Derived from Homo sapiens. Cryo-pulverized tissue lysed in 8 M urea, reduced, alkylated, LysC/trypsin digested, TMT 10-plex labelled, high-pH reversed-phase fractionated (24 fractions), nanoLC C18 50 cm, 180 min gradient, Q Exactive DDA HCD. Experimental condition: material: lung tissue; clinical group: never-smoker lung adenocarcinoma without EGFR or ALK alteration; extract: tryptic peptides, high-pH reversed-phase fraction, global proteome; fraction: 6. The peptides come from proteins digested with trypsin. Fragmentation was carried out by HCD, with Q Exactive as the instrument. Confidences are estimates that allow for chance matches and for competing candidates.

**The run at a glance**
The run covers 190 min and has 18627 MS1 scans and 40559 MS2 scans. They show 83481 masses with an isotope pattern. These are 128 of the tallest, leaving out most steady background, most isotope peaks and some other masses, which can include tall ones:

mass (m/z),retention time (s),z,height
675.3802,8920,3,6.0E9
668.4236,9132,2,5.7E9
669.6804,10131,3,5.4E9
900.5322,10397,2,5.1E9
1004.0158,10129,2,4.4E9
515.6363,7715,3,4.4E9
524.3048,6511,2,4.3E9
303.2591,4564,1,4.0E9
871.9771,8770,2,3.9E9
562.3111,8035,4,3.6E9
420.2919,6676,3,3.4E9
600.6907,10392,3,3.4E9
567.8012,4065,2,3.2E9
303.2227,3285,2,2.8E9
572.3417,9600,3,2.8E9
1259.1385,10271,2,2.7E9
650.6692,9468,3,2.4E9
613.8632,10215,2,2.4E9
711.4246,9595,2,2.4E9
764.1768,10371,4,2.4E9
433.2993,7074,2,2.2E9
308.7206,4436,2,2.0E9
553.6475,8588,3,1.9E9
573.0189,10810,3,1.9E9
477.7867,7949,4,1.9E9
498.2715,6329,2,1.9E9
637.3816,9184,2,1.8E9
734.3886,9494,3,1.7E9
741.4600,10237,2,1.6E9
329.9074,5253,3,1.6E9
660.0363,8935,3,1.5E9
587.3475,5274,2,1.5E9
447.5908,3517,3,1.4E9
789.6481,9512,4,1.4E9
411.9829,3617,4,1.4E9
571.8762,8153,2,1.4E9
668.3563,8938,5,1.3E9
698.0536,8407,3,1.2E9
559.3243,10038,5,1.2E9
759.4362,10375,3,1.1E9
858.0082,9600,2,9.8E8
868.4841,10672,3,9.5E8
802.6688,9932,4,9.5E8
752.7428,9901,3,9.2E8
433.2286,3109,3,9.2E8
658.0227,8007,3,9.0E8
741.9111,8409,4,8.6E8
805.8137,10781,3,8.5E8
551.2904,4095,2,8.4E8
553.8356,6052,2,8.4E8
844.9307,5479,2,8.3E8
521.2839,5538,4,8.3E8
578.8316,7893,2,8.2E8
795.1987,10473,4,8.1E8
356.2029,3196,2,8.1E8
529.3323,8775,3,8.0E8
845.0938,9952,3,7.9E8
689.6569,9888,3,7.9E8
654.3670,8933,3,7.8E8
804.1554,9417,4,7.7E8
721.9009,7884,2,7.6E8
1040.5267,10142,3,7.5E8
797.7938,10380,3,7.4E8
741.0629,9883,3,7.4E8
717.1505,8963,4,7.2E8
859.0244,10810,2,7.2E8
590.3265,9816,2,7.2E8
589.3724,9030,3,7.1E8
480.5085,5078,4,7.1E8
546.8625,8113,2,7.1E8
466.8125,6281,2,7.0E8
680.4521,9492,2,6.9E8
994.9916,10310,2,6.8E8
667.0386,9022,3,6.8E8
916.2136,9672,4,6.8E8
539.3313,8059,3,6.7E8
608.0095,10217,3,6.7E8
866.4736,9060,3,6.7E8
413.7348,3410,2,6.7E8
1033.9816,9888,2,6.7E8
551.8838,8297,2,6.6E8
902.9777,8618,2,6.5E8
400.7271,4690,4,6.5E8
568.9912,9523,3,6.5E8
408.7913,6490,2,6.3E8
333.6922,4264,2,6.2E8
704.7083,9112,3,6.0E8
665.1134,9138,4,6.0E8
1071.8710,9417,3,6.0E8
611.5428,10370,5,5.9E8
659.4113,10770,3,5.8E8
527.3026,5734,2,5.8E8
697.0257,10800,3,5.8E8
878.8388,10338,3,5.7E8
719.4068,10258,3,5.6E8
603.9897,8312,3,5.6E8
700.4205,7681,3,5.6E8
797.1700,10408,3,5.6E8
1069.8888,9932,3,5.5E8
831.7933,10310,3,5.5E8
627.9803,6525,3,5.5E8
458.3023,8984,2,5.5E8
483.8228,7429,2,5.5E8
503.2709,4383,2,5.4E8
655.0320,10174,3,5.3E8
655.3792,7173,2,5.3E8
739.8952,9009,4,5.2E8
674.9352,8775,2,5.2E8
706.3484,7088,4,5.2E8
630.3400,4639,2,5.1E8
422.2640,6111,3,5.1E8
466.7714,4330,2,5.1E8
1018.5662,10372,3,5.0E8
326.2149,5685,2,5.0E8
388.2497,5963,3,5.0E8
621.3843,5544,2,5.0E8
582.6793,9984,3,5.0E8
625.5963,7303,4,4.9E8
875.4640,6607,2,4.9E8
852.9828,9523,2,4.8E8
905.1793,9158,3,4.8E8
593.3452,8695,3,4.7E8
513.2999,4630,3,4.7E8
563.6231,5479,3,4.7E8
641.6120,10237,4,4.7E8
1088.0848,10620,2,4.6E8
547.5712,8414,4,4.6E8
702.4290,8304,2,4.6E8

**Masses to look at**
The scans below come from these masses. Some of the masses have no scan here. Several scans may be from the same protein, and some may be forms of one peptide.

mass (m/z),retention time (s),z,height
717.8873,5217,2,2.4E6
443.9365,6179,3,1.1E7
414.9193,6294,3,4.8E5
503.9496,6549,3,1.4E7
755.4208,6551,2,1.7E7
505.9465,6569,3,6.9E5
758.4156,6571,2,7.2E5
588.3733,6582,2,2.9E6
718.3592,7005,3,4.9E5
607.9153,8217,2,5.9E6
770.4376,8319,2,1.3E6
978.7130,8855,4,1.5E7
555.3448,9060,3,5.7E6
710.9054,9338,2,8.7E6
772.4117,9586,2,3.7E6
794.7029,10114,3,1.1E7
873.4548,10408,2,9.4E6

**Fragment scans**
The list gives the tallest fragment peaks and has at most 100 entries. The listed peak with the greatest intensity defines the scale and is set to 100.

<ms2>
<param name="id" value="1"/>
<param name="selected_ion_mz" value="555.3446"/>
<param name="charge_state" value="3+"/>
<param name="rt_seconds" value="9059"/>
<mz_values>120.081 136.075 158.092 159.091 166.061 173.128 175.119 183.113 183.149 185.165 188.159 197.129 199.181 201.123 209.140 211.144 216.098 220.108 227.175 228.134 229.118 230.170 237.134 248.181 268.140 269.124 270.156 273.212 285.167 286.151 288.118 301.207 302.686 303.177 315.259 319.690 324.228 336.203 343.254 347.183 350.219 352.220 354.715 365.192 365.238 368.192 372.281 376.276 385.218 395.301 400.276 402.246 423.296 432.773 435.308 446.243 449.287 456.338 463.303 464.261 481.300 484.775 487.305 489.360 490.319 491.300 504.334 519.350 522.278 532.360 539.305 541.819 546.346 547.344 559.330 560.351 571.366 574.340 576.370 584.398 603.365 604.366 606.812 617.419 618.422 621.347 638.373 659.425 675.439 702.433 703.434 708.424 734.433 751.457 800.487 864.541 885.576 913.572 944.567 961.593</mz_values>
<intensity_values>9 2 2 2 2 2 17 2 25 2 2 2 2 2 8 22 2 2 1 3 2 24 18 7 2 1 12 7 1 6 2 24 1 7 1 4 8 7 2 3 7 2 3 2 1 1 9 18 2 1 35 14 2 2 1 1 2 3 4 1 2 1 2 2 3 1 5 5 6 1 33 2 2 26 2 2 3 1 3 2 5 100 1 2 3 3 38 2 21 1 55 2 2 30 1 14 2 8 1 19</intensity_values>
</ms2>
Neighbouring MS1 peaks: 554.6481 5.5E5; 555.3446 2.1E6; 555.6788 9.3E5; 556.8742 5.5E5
Fragment matches:
m/z 175.119: y(1) +R
m/z 303.177: y(2) +Q
m/z 402.246: y(3) +V
m/z 539.305: y(4) +H
m/z 270.156: y(4)^2
m/z 638.373: y(5) +V
m/z 319.690: y(5)^2
m/z 751.457: y(6) +I
m/z 864.541: y(7) +L
m/z 432.773: y(7)^2
m/z 961.593: y(8) +P
m/z 481.300: y(8)^2
m/z 301.207: b(1) +(+229.16)-A
m/z 400.276: b(2) +V
m/z 547.344: b(3) +F
m/z 604.366: b(4) +G
m/z 703.434: b(5) +V
m/z 800.487: b(6) +P
m/z 913.572: b(7) +L
m/z 158.092: y(1)-NH3
m/z 285.167: y(2)-H2O
m/z 286.151: y(2)-NH3
m/z 385.218: y(3)-NH3
m/z 522.278: y(4)-NH3
m/z 621.347: y(5)-NH3
m/z 734.433: y(6)-NH3
m/z 944.567: y(8)-NH3
m/z 273.212: a(1)
m/z 372.281: a(2)
m/z 519.350: a(3)
m/z 576.370: a(4)
m/z 675.439: a(5)
m/z 885.576: a(7)
m/z 183.149: int. PL-CO
m/z 197.129: int. VP
m/z 199.181: int. LI-CO
m/z 209.140: int. VH-CO
m/z 211.144: int. PL
m/z 227.175: int. LI
m/z 228.134: int. VQ
m/z 237.134: int. VH
m/z 324.228: int. PLI
m/z 336.203: int. VHV
m/z 350.219: int. IVH
m/z 365.192: int. HVQ
m/z 423.296: int. VPLI
m/z 449.287: int. IVHV
m/z 463.303: int. LIVH
m/z 464.261: int. VHVQ
m/z 560.351: int. PLIVH
m/z 659.425: int. PLIVHV
m/z 120.081: Imm-F
m/z 230.170: tag ion
Leading candidate: (+229.16)-AVFGVPLIVHVQR
Confidence: 0.99

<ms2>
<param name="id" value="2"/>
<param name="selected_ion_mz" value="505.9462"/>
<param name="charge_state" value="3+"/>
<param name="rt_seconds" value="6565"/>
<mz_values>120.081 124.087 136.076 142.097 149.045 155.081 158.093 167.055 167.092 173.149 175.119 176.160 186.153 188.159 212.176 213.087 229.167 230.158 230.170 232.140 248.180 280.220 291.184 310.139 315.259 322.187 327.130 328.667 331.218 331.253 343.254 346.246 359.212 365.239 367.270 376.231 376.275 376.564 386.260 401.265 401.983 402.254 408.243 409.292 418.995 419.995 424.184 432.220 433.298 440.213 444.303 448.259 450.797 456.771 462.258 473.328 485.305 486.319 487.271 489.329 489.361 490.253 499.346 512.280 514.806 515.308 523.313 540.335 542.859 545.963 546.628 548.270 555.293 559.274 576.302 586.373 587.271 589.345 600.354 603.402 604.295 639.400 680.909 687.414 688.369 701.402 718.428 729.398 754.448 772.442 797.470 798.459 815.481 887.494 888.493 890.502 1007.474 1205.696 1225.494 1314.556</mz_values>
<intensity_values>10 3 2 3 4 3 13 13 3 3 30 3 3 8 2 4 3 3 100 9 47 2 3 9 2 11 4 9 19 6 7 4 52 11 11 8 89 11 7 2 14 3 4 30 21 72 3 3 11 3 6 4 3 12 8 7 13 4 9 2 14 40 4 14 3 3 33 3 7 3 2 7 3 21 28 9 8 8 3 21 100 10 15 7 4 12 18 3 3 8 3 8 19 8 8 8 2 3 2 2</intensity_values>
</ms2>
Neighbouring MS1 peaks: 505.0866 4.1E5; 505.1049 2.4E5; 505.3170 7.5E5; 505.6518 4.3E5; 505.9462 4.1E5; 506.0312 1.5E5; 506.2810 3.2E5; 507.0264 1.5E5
Fragment matches:
m/z 376.275: y(1) +K(+229.16)
m/z 489.361: y(2) +I
m/z 603.402: y(3) +N
m/z 718.428: y(4) +D
m/z 815.481: y(5) +P
m/z 408.243: y(5)^2
m/z 456.771: y(6)^2 +P
m/z 359.212: b(1) +(+229.16)-E
m/z 490.253: b(2) +M
m/z 604.295: b(3) +N
m/z 586.373: y(3)-NH3
m/z 701.402: y(4)-NH3
m/z 797.470: y(5)-H2O
m/z 798.459: y(5)-NH3
m/z 448.259: y(6)-NH3^2
m/z 587.271: b(3)-NH3
m/z 331.218: a(1)
m/z 462.258: a(2)
m/z 576.302: a(3)
m/z 310.139: int. PPD
m/z 327.130: int. PDN
m/z 424.184: int. NPPD
m/z 440.213: int. PDNI
m/z 230.170: tag ion
Leading candidate: (+229.16)-EMNPPDNIK(+229.16)
Confidence: 0.99

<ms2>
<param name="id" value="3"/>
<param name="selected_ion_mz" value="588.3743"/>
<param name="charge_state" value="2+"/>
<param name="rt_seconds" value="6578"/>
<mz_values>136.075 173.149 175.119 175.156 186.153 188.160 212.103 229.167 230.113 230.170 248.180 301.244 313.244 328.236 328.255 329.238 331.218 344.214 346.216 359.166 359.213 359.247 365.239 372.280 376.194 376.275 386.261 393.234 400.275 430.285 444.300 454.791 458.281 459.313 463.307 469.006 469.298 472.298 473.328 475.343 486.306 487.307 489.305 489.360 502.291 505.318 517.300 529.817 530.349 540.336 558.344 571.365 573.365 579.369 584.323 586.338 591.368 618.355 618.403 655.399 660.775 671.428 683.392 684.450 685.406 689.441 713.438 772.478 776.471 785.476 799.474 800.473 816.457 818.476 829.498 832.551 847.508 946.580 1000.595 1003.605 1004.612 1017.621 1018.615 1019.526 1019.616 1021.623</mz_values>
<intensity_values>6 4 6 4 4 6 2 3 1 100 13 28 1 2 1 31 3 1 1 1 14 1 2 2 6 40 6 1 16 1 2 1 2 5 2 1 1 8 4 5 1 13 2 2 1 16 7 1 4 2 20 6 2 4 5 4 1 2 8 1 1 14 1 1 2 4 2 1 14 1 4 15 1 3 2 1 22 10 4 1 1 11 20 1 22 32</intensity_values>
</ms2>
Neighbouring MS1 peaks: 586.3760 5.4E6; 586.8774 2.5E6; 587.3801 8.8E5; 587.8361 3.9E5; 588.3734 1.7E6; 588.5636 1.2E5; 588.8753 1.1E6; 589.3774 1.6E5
Fragment matches:
m/z 376.275: y(1) +K(+229.16)
m/z 505.318: y(2) +E
m/z 618.403: y(3) +L
m/z 689.441: y(4) +A
m/z 776.471: y(5) +S
m/z 847.508: y(6) +A
m/z 329.238: b(1) +(+229.16)-V
m/z 400.275: b(2) +A
m/z 487.307: b(3) +S
m/z 558.344: b(4) +A
m/z 671.428: b(5) +L
m/z 800.473: b(6) +E
m/z 359.247: y(1)-NH3
m/z 829.498: y(6)-H2O
m/z 469.298: b(3)-H2O
m/z 540.336: b(4)-H2O
m/z 301.244: a(1)
m/z 372.280: a(2)
m/z 459.313: a(3)
m/z 530.349: a(4)
m/z 772.478: a(6)
m/z 579.369: precursor-H2O^2
m/z 212.103: int. ASA-H2O
m/z 230.113: int. ASA
m/z 230.170: tag ion
Leading candidate: (+229.16)-VASALEK(+229.16)
Confidence: 0.99

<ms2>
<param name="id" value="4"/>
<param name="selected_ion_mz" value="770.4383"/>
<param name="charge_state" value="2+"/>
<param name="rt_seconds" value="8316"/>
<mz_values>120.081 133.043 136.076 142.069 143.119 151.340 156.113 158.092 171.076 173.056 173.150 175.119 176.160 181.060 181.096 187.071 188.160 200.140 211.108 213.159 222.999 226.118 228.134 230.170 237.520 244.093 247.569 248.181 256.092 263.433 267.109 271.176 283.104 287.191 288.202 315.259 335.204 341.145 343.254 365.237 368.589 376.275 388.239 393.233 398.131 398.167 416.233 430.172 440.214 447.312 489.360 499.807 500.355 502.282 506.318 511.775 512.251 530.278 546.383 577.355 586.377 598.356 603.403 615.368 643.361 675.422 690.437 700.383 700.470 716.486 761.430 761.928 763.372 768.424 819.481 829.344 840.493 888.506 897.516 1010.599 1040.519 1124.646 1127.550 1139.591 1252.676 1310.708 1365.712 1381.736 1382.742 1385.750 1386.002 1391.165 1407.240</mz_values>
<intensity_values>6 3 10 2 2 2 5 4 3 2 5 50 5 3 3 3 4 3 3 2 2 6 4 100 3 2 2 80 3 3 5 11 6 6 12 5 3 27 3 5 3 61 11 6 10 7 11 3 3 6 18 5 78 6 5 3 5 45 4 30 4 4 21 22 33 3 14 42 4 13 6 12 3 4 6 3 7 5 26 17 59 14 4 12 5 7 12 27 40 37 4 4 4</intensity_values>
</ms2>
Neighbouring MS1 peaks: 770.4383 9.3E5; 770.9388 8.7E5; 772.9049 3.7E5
Fragment matches:
m/z 175.119: y(1) +R
m/z 288.202: y(2) +L
m/z 500.355: y(4) +VL
m/z 840.493: y(7) +PQD
m/z 897.516: y(8) +G
m/z 1010.599: y(9) +L
m/z 1124.646: y(10) +N
m/z 287.191: b(1) +(+229.16)-G
m/z 416.233: b(2) +E
m/z 530.278: b(3) +N
m/z 643.361: b(4) +L
m/z 700.383: b(5) +G
m/z 1040.519: b(8) +PQD
m/z 1139.591: b(9) +V
m/z 1252.676: b(10) +L
m/z 158.092: y(1)-NH3
m/z 271.176: y(2)-NH3
m/z 598.356: y(5)-NH3
m/z 388.239: a(2)
m/z 502.282: a(3)
m/z 615.368: a(4)
m/z 761.430: precursor-H2O^2
m/z 761.928: precursor-NH3^2
m/z 341.145: int. PQD
m/z 398.167: int. GPQD
m/z 440.214: int. PQDV
m/z 230.170: tag ion
Leading candidate: (+229.16)-GENLGPQDVLLR
Confidence: 0.99

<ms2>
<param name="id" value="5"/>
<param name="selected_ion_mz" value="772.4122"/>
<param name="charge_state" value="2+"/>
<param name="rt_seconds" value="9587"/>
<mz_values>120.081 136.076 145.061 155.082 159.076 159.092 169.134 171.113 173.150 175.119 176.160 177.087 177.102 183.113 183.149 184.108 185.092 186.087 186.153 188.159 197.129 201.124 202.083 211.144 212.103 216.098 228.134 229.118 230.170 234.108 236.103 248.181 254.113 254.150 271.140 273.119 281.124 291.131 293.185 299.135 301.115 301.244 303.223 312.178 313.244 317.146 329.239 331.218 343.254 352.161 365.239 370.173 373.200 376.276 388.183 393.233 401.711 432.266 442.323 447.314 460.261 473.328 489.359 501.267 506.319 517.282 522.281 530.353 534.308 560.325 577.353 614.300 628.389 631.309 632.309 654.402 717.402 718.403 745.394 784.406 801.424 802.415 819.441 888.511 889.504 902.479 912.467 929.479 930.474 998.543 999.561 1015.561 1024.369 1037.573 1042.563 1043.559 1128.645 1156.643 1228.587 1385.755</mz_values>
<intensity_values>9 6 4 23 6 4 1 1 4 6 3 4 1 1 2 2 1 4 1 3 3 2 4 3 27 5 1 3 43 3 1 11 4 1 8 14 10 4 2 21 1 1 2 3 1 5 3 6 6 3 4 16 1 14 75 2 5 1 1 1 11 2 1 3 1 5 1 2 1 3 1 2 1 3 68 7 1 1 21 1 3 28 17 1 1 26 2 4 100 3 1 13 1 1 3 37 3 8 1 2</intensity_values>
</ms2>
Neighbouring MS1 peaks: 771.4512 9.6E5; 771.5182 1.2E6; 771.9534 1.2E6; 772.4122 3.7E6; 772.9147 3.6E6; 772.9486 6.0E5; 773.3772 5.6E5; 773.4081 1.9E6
Fragment matches:
m/z 177.087: y(2) +SA
m/z 234.108: y(3) +G
m/z 291.131: y(4) +G
m/z 388.183: y(5) +P
m/z 501.267: y(6) +L
m/z 331.218: b(1) +(+229.16)-T
m/z 460.261: b(2) +E
m/z 517.282: b(3) +G
m/z 632.309: b(4) +D
m/z 745.394: b(5) +L
m/z 802.415: b(6) +G
m/z 930.474: b(7) +Q
m/z 1043.559: b(8) +L
m/z 1156.643: b(9) +L
m/z 159.076: y(2)-H2O
m/z 216.098: y(3)-H2O
m/z 273.119: y(4)-H2O
m/z 370.173: y(5)-H2O
m/z 614.300: b(4)-H2O
m/z 784.406: b(6)-H2O
m/z 912.467: b(7)-H2O
m/z 303.223: a(1)
m/z 432.266: a(2)
m/z 717.402: a(5)
m/z 902.479: a(7)
m/z 1015.561: a(8)
m/z 1128.645: a(9)
m/z 145.061: int. GS
m/z 155.082: int. PG
m/z 171.113: int. LG
m/z 183.149: int. LP-CO
m/z 186.087: int. GQ
m/z 201.124: int. DL-CO
m/z 202.083: int. GGS
m/z 211.144: int. LP
m/z 212.103: int. PGG
m/z 229.118: int. DL
m/z 299.135: int. PGGS
m/z 230.170: tag ion
Leading candidate: (+229.16)-TEGDLGQLLPGGSA
Confidence: 0.99

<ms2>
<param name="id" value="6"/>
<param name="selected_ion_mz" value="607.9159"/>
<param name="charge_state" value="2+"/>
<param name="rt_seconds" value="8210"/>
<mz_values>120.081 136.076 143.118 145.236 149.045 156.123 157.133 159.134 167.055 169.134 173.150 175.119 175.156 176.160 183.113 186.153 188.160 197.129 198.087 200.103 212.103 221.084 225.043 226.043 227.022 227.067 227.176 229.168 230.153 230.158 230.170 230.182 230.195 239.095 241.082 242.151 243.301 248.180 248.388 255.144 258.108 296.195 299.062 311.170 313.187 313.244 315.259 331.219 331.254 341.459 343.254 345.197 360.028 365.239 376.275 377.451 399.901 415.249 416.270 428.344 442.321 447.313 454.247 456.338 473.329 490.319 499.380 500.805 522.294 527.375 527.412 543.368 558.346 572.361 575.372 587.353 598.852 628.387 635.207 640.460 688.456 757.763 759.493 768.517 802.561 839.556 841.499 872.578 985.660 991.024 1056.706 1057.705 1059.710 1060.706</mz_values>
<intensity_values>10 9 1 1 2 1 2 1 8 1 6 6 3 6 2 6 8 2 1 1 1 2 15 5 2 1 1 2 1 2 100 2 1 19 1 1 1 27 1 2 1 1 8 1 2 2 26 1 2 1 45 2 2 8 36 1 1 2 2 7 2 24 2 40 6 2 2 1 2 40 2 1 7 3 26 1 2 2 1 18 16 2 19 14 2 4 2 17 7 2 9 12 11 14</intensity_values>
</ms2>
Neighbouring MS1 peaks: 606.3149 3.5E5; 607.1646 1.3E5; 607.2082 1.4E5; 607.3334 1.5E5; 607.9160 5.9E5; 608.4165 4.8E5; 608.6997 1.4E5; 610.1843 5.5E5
Fragment matches:
m/z 376.275: y(1) +K(+229.16)
m/z 447.313: y(2) +A
m/z 575.372: y(3) +Q
m/z 688.456: y(4) +I
m/z 759.493: y(5) +A
m/z 872.578: y(6) +L
m/z 343.254: b(1) +(+229.16)-L
m/z 456.338: b(2) +L
m/z 527.375: b(3) +A
m/z 640.460: b(4) +I
m/z 768.517: b(5) +Q
m/z 839.556: b(6) +A
m/z 558.346: y(3)-NH3
m/z 315.259: a(1)
m/z 428.344: a(2)
m/z 499.380: a(3)
m/z 200.103: int. QA
m/z 242.151: int. IQ
m/z 313.187: int. AIQ
m/z 230.170: tag ion
Leading candidate: (+229.16)-LLAIQAK(+229.16)
Confidence: 0.99

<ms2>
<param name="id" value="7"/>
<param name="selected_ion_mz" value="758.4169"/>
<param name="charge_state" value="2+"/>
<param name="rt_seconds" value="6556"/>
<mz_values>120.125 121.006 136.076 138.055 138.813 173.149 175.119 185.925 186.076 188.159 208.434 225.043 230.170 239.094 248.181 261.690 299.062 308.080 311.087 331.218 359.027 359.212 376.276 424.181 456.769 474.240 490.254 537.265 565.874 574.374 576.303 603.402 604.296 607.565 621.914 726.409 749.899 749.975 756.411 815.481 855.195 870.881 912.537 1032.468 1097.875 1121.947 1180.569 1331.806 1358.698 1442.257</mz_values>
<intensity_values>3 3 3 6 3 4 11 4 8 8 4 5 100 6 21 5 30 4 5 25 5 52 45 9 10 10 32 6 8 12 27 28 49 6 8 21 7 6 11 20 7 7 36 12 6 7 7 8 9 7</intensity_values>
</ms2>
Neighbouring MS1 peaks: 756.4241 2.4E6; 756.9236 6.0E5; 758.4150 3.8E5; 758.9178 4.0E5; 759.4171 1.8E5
Same neutral mass as scan 2, at another charge and at about the same time. Recurring here: that scan's b(1), b(2), b(3), y(1), y(3), y(5) and y(6)^2.
Fragment matches:
m/z 376.276: y(1) +K(+229.16)
m/z 603.402: y(3) +NI
m/z 815.481: y(5) +PD
m/z 912.537: y(6) +P
m/z 456.769: y(6)^2
m/z 359.212: b(1) +(+229.16)-E
m/z 490.254: b(2) +M
m/z 604.296: b(3) +N
m/z 331.218: a(1)
m/z 576.303: a(3)
m/z 749.899: precursor-NH3^2
m/z 424.181: int. NPPD
m/z 537.265: int. PPDNI
m/z 230.170: tag ion
Leading candidate: (+229.16)-EMNPPDNIK(+229.16)
Confidence: 0.98

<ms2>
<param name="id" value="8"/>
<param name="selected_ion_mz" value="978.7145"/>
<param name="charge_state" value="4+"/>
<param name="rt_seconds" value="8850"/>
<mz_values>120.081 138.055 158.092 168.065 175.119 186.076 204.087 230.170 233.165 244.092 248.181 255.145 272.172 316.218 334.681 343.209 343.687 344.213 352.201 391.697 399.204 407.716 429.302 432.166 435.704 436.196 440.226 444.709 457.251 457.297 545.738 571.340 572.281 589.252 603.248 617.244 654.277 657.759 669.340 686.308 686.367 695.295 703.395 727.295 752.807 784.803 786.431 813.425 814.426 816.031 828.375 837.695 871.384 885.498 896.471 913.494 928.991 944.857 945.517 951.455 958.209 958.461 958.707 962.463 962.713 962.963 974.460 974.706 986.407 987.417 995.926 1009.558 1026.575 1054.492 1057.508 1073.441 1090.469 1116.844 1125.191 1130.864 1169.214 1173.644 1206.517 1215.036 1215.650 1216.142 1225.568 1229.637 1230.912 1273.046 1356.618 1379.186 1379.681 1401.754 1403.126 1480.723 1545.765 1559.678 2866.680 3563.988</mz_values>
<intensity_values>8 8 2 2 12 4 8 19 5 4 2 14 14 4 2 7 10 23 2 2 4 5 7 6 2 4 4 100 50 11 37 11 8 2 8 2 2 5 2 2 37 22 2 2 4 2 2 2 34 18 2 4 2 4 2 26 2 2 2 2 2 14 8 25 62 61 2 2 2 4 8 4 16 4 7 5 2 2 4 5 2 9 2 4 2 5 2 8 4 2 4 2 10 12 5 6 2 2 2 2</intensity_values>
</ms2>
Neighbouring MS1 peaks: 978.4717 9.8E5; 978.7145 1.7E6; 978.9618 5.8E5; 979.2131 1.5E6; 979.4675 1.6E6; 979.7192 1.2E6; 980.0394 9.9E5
Fragment matches:
m/z 175.119: y(1) +R
m/z 272.172: y(2) +P
m/z 343.209: y(3) +A
m/z 457.251: y(4) +N
m/z 572.281: y(5) +D
m/z 444.709: y(7)^2 +C(+57.02)R
m/z 1090.469: y(9) +SD
m/z 545.738: y(9)^2
m/z 603.248: y(10)^2 +D
m/z 727.295: y(12)^2 +M(+15.99)T
m/z 784.803: y(13)^2 +D
m/z 344.213: b(1) +(+229.16)-N
m/z 457.297: b(2) +L
m/z 571.340: b(3) +N
m/z 686.367: b(4) +D
m/z 814.426: b(5) +Q
m/z 913.494: b(6) +V
m/z 1026.575: b(7) +L
m/z 1173.644: b(8) +F
m/z 1401.754: b(10) +ID
m/z 928.991: b(14)^2
m/z 1229.637: b(19)^2
m/z 158.092: y(1)-NH3
m/z 255.145: y(2)-NH3
m/z 440.226: y(4)-NH3
m/z 871.384: y(7)-NH3
m/z 435.704: y(7)-H2O^2
m/z 436.196: y(7)-NH3^2
m/z 986.407: y(8)-NH3
m/z 1073.441: y(9)-NH3
m/z 695.295: y(12)-CH4SO^2
m/z 752.807: y(13)-CH4SO^2
m/z 669.340: b(4)-NH3
m/z 896.471: b(6)-NH3
m/z 1009.558: b(7)-NH3
m/z 316.218: a(1)
m/z 429.302: a(2)
m/z 786.431: a(5)
m/z 885.498: a(6)
m/z 962.463: precursor-CH4SO^4
m/z 244.092: int. DQ
m/z 432.166: int. DC(+57.02)R
m/z 120.081: Imm-F
m/z 230.170: tag ion
m/z 962.713: precursor-CH4SO^4 iso1
m/z 962.963: precursor-CH4SO^4 iso2
m/z 987.417: y(8)-NH3 iso1
Leading candidate: (+229.16)-NLNDQVLFIDQGNRPLFEDM(+15.99)TDSDC(+57.02)RDNAPR via the M+1 peak
Confidence: 0.99

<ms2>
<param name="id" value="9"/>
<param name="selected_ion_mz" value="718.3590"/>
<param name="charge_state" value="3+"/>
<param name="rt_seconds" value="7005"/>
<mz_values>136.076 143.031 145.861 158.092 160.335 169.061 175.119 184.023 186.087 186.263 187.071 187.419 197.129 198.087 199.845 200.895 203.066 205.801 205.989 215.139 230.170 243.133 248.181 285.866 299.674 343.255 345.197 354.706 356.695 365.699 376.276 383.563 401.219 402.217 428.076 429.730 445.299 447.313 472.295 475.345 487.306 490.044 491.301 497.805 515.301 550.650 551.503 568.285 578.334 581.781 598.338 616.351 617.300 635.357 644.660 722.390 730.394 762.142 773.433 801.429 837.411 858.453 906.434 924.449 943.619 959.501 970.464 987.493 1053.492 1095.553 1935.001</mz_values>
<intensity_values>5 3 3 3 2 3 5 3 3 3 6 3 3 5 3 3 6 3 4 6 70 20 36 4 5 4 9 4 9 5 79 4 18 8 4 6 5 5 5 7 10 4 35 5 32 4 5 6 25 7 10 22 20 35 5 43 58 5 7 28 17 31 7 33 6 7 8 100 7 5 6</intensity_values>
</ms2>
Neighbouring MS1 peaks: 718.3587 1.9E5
Fragment matches:
m/z 376.276: y(1) +K(+229.16)
m/z 491.301: y(2) +D
m/z 578.334: y(3) +S
m/z 635.357: y(4) +G
m/z 722.390: y(5) +S
m/z 837.411: y(6) +D
m/z 924.449: y(7) +S
m/z 1053.492: y(8) +E
m/z 345.197: b(1) +(+229.16)-D
m/z 402.217: b(2) +G
m/z 515.301: b(3) +L
m/z 616.351: b(4) +T
m/z 730.394: b(5) +N
m/z 801.429: b(6) +A
m/z 858.453: b(7) +G
m/z 987.493: b(8) +E
m/z 906.434: y(7)-H2O
m/z 598.338: b(4)-H2O
m/z 970.464: b(8)-NH3
m/z 487.306: a(3)
m/z 773.433: a(6)
m/z 959.501: a(8)
m/z 158.092: int. NA-CO
m/z 169.061: int. GE-H2O
m/z 186.087: int. NA
m/z 187.071: int. GE
m/z 197.129: int. LT-H2O
m/z 203.066: int. SD
m/z 215.139: int. LT
m/z 243.133: int. EL
m/z 230.170: tag ion
Leading candidate: (+229.16)-DGLTNAGELESDSGSDK(+229.16)
Confidence: 0.99

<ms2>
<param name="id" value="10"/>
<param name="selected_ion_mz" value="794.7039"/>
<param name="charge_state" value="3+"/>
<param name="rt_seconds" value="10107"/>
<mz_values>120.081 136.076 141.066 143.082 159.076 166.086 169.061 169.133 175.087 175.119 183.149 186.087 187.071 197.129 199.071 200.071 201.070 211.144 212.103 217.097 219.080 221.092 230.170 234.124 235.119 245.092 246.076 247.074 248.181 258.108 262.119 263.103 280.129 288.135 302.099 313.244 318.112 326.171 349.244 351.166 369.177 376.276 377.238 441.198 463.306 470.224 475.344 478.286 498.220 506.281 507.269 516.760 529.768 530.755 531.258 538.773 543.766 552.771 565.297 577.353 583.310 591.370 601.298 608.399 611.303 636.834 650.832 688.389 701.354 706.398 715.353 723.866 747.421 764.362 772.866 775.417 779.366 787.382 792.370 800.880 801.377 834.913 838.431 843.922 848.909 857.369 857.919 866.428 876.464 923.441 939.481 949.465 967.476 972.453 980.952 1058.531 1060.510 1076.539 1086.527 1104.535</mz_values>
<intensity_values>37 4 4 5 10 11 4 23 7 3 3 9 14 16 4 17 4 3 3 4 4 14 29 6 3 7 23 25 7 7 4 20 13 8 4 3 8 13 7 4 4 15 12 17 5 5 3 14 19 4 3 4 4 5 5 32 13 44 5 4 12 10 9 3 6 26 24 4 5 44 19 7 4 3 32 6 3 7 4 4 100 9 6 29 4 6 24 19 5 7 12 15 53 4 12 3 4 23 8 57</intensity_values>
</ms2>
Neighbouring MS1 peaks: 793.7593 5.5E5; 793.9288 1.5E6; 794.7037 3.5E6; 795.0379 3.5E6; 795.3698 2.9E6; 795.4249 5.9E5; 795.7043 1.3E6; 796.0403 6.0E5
Fragment matches:
m/z 166.086: y(1) +F
m/z 280.129: y(2) +N
m/z 351.166: y(3) +A
m/z 377.238: b(1) +(+229.16)-F
m/z 478.286: b(2) +T
m/z 591.370: b(3) +L
m/z 706.398: b(4) +D
m/z 866.428: b(5) +C(+57.02)
m/z 967.476: b(6) +T
m/z 1104.535: b(7) +H
m/z 552.771: b(7)^2
m/z 601.298: b(8)^2 +P
m/z 650.832: b(9)^2 +V
m/z 715.353: b(10)^2 +E
m/z 772.866: b(11)^2 +D
m/z 801.377: b(12)^2 +G
m/z 857.919: b(13)^2 +I
m/z 923.441: b(14)^2 +M
m/z 980.952: b(15)^2 +D
m/z 262.119: y(2)-H2O
m/z 263.103: y(2)-NH3
m/z 688.389: b(4)-H2O
m/z 949.465: b(6)-H2O
m/z 1086.527: b(7)-H2O
m/z 543.766: b(7)-H2O^2
m/z 792.370: b(12)-H2O^2
m/z 848.909: b(13)-H2O^2
m/z 349.244: a(1)
m/z 838.431: a(5)
m/z 939.481: a(6)
m/z 1076.539: a(7)
m/z 143.082: int. AA
m/z 159.076: int. DA-CO
m/z 169.133: int. PV-CO
m/z 186.087: int. AN
m/z 187.071: int. DA
m/z 197.129: int. PV
m/z 219.080: int. MD-CO
m/z 235.119: int. HP
m/z 247.074: int. MD
m/z 258.108: int. DAA
m/z 302.099: int. EDG
m/z 318.112: int. MDA
m/z 326.171: int. PVE
m/z 441.198: int. PVED
m/z 498.220: int. PVEDG
m/z 611.303: int. PVEDGI
m/z 120.081: Imm-F
m/z 230.170: tag ion
Leading candidate: (+229.16)-FTLDC(+57.02)THPVEDGIMDAANF
Confidence: 0.99

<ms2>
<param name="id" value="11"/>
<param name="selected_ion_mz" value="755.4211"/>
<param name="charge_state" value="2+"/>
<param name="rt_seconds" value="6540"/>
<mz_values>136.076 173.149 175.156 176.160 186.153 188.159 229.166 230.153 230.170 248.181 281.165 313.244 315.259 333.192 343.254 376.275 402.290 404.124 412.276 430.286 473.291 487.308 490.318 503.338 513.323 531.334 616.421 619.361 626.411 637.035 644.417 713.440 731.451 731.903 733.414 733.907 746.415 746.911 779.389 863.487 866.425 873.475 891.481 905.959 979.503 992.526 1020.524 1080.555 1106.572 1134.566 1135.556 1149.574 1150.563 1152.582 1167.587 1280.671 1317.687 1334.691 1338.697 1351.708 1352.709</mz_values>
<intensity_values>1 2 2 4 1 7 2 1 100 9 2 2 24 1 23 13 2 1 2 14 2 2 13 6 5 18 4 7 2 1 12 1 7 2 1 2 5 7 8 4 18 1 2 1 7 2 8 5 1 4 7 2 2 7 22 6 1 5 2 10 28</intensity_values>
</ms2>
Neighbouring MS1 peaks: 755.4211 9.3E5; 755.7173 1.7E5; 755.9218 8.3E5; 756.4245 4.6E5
Fragment matches:
m/z 376.275: y(1) +K(+229.16)
m/z 490.318: y(2) +N
m/z 619.361: y(3) +E
m/z 779.389: y(4) +C(+57.02)
m/z 866.425: y(5) +S
m/z 979.503: y(6) +L
m/z 1080.555: y(7) +T
m/z 1167.587: y(8) +S
m/z 343.254: b(1) +(+229.16)-I
m/z 430.286: b(2) +S
m/z 531.334: b(3) +T
m/z 644.417: b(4) +L
m/z 731.451: b(5) +S
m/z 891.481: b(6) +C(+57.02)
m/z 1020.524: b(7) +E
m/z 1134.566: b(8) +N
m/z 473.291: y(2)-NH3
m/z 1149.574: y(8)-H2O
m/z 1150.563: y(8)-NH3
m/z 412.276: b(2)-H2O
m/z 513.323: b(3)-H2O
m/z 626.411: b(4)-H2O
m/z 713.440: b(5)-H2O
m/z 873.475: b(6)-H2O
m/z 315.259: a(1)
m/z 402.290: a(2)
m/z 503.338: a(3)
m/z 616.421: a(4)
m/z 863.487: a(6)
m/z 992.526: a(7)
m/z 1106.572: a(8)
m/z 746.415: precursor-H2O^2
m/z 746.911: precursor-NH3^2
m/z 404.124: int. C(+57.02)EN
m/z 230.170: tag ion
Leading candidate: (+229.16)-ISTLSC(+57.02)ENK(+229.16)
Confidence: 0.99

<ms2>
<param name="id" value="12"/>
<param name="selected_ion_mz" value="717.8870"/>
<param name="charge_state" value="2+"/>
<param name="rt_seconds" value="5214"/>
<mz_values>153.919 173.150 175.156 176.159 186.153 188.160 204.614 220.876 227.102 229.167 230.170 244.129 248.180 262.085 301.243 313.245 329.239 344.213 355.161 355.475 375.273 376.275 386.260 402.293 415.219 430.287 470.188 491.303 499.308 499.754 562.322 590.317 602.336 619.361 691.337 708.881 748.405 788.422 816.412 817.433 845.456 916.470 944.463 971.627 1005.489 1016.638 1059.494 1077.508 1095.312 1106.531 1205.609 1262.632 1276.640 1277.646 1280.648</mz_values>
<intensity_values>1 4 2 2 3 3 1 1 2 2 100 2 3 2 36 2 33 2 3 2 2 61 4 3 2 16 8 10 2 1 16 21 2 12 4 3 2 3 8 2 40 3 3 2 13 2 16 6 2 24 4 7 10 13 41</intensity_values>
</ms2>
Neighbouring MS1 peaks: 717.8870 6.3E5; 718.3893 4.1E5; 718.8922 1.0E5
Fragment matches:
m/z 376.275: y(1) +K(+229.16)
m/z 491.303: y(2) +D
m/z 619.361: y(3) +Q
m/z 748.405: y(4) +E
m/z 845.456: y(5) +P
m/z 1005.489: y(6) +C(+57.02)
m/z 1106.531: y(7) +T
m/z 329.239: b(1) +(+229.16)-V
m/z 430.287: b(2) +T
m/z 590.317: b(3) +C(+57.02)
m/z 816.412: b(5) +PE
m/z 944.463: b(6) +Q
m/z 1059.494: b(7) +D
m/z 602.336: y(3)-NH3
m/z 301.243: a(1)
m/z 402.293: a(2)
m/z 562.322: a(3)
m/z 788.422: a(5)
m/z 916.470: a(6)
m/z 708.881: precursor-H2O^2
m/z 227.102: int. PE
m/z 262.085: int. TC(+57.02)
m/z 355.161: int. PEQ
m/z 470.188: int. PEQD
m/z 230.170: tag ion
Leading candidate: (+229.16)-VTC(+57.02)PEQDK(+229.16)
Confidence: 0.99

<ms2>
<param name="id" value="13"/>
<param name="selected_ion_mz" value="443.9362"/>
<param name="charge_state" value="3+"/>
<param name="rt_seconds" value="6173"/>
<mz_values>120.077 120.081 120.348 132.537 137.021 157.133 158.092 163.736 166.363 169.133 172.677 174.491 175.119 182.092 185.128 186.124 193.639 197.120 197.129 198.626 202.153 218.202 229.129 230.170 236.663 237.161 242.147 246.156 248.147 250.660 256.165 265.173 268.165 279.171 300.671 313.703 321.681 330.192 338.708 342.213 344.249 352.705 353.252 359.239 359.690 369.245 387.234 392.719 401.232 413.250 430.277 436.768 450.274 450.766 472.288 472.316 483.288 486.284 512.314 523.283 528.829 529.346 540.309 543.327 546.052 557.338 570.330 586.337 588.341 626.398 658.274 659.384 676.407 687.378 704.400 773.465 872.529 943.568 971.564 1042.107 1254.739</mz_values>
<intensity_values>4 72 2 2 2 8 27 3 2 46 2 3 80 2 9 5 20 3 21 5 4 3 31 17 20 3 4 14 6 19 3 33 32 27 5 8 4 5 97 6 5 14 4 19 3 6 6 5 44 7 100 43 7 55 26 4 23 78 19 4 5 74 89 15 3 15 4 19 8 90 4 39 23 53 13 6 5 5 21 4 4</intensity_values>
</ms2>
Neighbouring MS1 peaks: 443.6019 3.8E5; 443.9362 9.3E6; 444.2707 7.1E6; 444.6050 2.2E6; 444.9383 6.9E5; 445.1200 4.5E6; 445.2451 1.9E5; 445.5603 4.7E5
Fragment matches:
m/z 175.119: y(1) +R
m/z 246.156: y(2) +A
m/z 359.239: y(3) +L
m/z 430.277: y(4) +A
m/z 529.346: y(5) +V
m/z 265.173: y(5)^2
m/z 626.398: y(6) +P
m/z 313.703: y(6)^2
m/z 773.465: y(7) +F
m/z 387.234: y(7)^2
m/z 193.639: b(1)^2 +(+229.16)-R
m/z 250.660: b(2)^2 +N
m/z 557.338: b(3) +G
m/z 279.171: b(3)^2
m/z 704.400: b(4) +F
m/z 352.705: b(4)^2
m/z 401.232: b(5)^2 +P
m/z 450.766: b(6)^2 +V
m/z 971.564: b(7) +A
m/z 486.284: b(7)^2
m/z 158.092: y(1)-NH3
m/z 229.129: y(2)-NH3
m/z 342.213: y(3)-NH3
m/z 413.250: y(4)-NH3
m/z 512.314: y(5)-NH3
m/z 483.288: b(2)-NH3
m/z 242.147: b(2)-NH3^2
m/z 540.309: b(3)-NH3
m/z 687.378: b(4)-NH3
m/z 392.719: b(5)-NH3^2
m/z 472.316: a(2)
m/z 676.407: a(4)
m/z 943.568: a(7)
m/z 157.133: int. AL-CO
m/z 169.133: int. PV-CO
m/z 185.128: int. AL
m/z 197.129: int. PV
m/z 256.165: int. ALA
m/z 268.165: int. PVA
m/z 120.081: Imm-F
m/z 230.170: tag ion
Leading candidate: (+229.16)-RNGFPVALAR
Confidence: 0.99

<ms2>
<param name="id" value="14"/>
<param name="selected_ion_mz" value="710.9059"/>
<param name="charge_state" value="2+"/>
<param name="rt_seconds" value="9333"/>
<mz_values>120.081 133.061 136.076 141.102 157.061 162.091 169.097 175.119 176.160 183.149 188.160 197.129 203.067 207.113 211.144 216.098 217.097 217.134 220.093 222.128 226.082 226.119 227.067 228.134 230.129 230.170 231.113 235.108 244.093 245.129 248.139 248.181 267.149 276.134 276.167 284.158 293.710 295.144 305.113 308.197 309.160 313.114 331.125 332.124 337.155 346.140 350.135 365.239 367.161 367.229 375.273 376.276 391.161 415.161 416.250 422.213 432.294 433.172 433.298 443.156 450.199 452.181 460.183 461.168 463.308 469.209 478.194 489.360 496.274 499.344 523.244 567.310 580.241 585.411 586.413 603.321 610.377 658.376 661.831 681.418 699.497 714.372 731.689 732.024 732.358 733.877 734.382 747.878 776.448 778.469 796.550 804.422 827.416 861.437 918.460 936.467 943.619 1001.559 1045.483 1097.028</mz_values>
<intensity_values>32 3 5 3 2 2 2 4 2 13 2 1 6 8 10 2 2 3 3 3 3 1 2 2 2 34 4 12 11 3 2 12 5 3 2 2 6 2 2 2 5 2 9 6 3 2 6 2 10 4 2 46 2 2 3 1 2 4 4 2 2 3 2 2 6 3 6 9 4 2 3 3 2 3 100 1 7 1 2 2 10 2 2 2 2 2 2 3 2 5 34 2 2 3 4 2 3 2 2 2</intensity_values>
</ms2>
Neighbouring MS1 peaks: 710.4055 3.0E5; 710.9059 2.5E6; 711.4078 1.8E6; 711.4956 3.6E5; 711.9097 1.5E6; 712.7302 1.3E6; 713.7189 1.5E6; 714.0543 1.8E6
Fragment matches:
m/z 376.276: y(1) +K(+229.16)
m/z 489.360: y(2) +L
m/z 586.413: y(3) +P
m/z 699.497: y(4) +L
m/z 796.550: y(5) +P
m/z 943.619: y(6) +F
m/z 235.108: b(2) +FS
m/z 350.135: b(3) +D
m/z 478.194: b(4) +Q
m/z 217.097: b(2)-H2O
m/z 332.124: b(3)-H2O
m/z 460.183: b(4)-H2O
m/z 461.168: b(4)-NH3
m/z 207.113: a(2)
m/z 450.199: a(4)
m/z 183.149: int. PL-CO
m/z 203.067: int. SD
m/z 211.144: int. PL
m/z 216.098: int. DQ-CO
m/z 217.134: int. FP-CO
m/z 244.093: int. DQ
m/z 245.129: int. FP
m/z 248.139: int. QF-CO
m/z 276.134: int. QF
m/z 308.197: int. PLP
m/z 313.114: int. SDQ-H2O
m/z 331.125: int. SDQ
m/z 391.161: int. DQF
m/z 120.081: Imm-F
m/z 230.170: tag ion
Leading candidate: FSDQFPLPLK(+229.16)
Confidence: 0.99

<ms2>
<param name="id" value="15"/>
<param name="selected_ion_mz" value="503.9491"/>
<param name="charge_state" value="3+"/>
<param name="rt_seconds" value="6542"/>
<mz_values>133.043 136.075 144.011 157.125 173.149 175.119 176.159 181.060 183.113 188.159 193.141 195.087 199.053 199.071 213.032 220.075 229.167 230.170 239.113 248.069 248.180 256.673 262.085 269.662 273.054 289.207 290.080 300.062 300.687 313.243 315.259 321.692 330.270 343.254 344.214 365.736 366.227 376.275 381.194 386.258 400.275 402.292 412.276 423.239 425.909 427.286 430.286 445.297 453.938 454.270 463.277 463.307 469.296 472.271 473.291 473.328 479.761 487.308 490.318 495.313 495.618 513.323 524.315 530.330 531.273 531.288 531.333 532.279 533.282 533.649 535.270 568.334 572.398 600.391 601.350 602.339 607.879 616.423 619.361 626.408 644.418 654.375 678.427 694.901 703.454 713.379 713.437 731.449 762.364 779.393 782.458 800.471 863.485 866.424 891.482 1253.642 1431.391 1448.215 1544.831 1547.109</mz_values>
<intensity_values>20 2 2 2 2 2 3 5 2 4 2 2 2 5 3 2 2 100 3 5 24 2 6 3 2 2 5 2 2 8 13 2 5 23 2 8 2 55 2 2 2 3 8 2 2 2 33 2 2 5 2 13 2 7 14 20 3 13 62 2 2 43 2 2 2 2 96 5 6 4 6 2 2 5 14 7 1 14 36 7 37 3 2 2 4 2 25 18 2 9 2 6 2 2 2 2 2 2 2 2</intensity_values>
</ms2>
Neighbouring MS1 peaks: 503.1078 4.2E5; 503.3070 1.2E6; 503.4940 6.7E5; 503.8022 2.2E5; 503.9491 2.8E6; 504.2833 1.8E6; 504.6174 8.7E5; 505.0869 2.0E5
Same neutral mass as scan 11, in a different charge state and at about the same time. The peaks in common include that scan's b(4), b(5), b(6), y(1), y(2), y(3), y(4) and y(5).
Fragment matches:
m/z 376.275: y(1) +K(+229.16)
m/z 490.318: y(2) +N
m/z 619.361: y(3) +E
m/z 779.393: y(4) +C(+57.02)
m/z 866.424: y(5) +S
m/z 343.254: b(1) +(+229.16)-I
m/z 430.286: b(2) +S
m/z 531.333: b(3) +T
m/z 644.418: b(4) +L
m/z 731.449: b(5) +S
m/z 891.482: b(6) +C(+57.02)
m/z 473.291: y(2)-NH3
m/z 601.350: y(3)-H2O
m/z 602.339: y(3)-NH3
m/z 762.364: y(4)-NH3
m/z 381.194: y(4)-H2O^2
m/z 412.276: b(2)-H2O
m/z 513.323: b(3)-H2O
m/z 626.408: b(4)-H2O
m/z 713.437: b(5)-H2O
m/z 315.259: a(1)
m/z 402.292: a(2)
m/z 616.423: a(4)
m/z 703.454: a(5)
m/z 863.485: a(6)
m/z 220.075: int. SC(+57.02)-CO
m/z 248.069: int. SC(+57.02)
m/z 262.085: int. C(+57.02)E-CO
m/z 290.080: int. C(+57.02)E
m/z 133.043: Imm-C(cam)
m/z 230.170: tag ion
Leading candidate: (+229.16)-ISTLSC(+57.02)ENK(+229.16)
Confidence: 0.99

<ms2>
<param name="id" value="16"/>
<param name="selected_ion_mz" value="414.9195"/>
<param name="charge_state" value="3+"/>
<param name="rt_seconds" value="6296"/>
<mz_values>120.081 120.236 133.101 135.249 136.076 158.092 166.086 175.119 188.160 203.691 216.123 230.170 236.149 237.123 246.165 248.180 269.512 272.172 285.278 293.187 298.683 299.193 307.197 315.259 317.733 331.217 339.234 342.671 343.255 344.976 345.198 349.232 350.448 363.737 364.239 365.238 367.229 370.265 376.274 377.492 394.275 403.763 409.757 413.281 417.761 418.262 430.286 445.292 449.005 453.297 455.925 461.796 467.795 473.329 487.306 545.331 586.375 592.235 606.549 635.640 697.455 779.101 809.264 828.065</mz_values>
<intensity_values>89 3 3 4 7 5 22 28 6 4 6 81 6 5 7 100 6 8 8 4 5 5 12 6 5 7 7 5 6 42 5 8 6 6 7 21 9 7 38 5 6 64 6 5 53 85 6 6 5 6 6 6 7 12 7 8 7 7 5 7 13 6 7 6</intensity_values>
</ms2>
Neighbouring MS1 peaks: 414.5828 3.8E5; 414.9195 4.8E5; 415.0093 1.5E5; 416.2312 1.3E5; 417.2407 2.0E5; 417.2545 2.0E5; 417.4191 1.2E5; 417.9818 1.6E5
Fragment matches: none
Leading candidate: not identified

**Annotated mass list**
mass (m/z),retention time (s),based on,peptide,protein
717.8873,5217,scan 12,(+229.16)-VTC(+57.02)PEQDK(+229.16),MPO
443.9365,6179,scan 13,(+229.16)-RNGFPVALAR,MPO
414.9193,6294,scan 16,unassigned,-
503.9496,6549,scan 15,(+229.16)-ISTLSC(+57.02)ENK(+229.16),IL18
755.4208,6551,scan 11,(+229.16)-ISTLSC(+57.02)ENK(+229.16),IL18
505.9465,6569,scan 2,(+229.16)-EMNPPDNIK(+229.16),IL18
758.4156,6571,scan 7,(+229.16)-EMNPPDNIK(+229.16),IL18
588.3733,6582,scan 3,(+229.16)-VASALEK(+229.16),BAZ1B (or a close relative)
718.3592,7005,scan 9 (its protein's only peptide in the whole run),(+229.16)-DGLTNAGELESDSGSDK(+229.16),BMI1 (rests on one peptide)
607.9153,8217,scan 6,(+229.16)-LLAIQAK(+229.16),BAZ1B
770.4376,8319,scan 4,(+229.16)-GENLGPQDVLLR,USP40
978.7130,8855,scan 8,(+229.16)-NLNDQVLFIDQGNRPLFEDM(+15.99)TDSDC(+57.02)RDNAPR via the M+1 peak,IL18
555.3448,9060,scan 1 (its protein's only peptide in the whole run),(+229.16)-AVFGVPLIVHVQR,STARD13 (rests on one peptide)
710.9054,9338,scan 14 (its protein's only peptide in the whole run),FSDQFPLPLK(+229.16),TNPO1 (rests on one peptide)
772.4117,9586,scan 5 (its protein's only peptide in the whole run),(+229.16)-TEGDLGQLLPGGSA,CTF1 (rests on one peptide)
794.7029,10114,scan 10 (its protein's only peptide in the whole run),(+229.16)-FTLDC(+57.02)THPVEDGIMDAANF,RPL22 (rests on one peptide)
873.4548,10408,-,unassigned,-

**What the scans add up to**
- Scans 2, 7, 8, 11 and 15: 3 peptides of Interleukin-18 (IL18, Q14116). These scans cover residues 50-80, 107-115 and 121-129 of its 193 residues.
- Scans 3 and 6: 2 peptides of Tyrosine-protein kinase BAZ1B (BAZ1B, Q9UIG0). These scans cover residues 847-853 and 1145-1151 of its 1483 residues. 1 of the peptides could also come from a close relative.
- Scans 12 and 13: 2 peptides of Myeloperoxidase (MPO, P05164). These scans cover residues 165-172 and 219-228 of its 745 residues.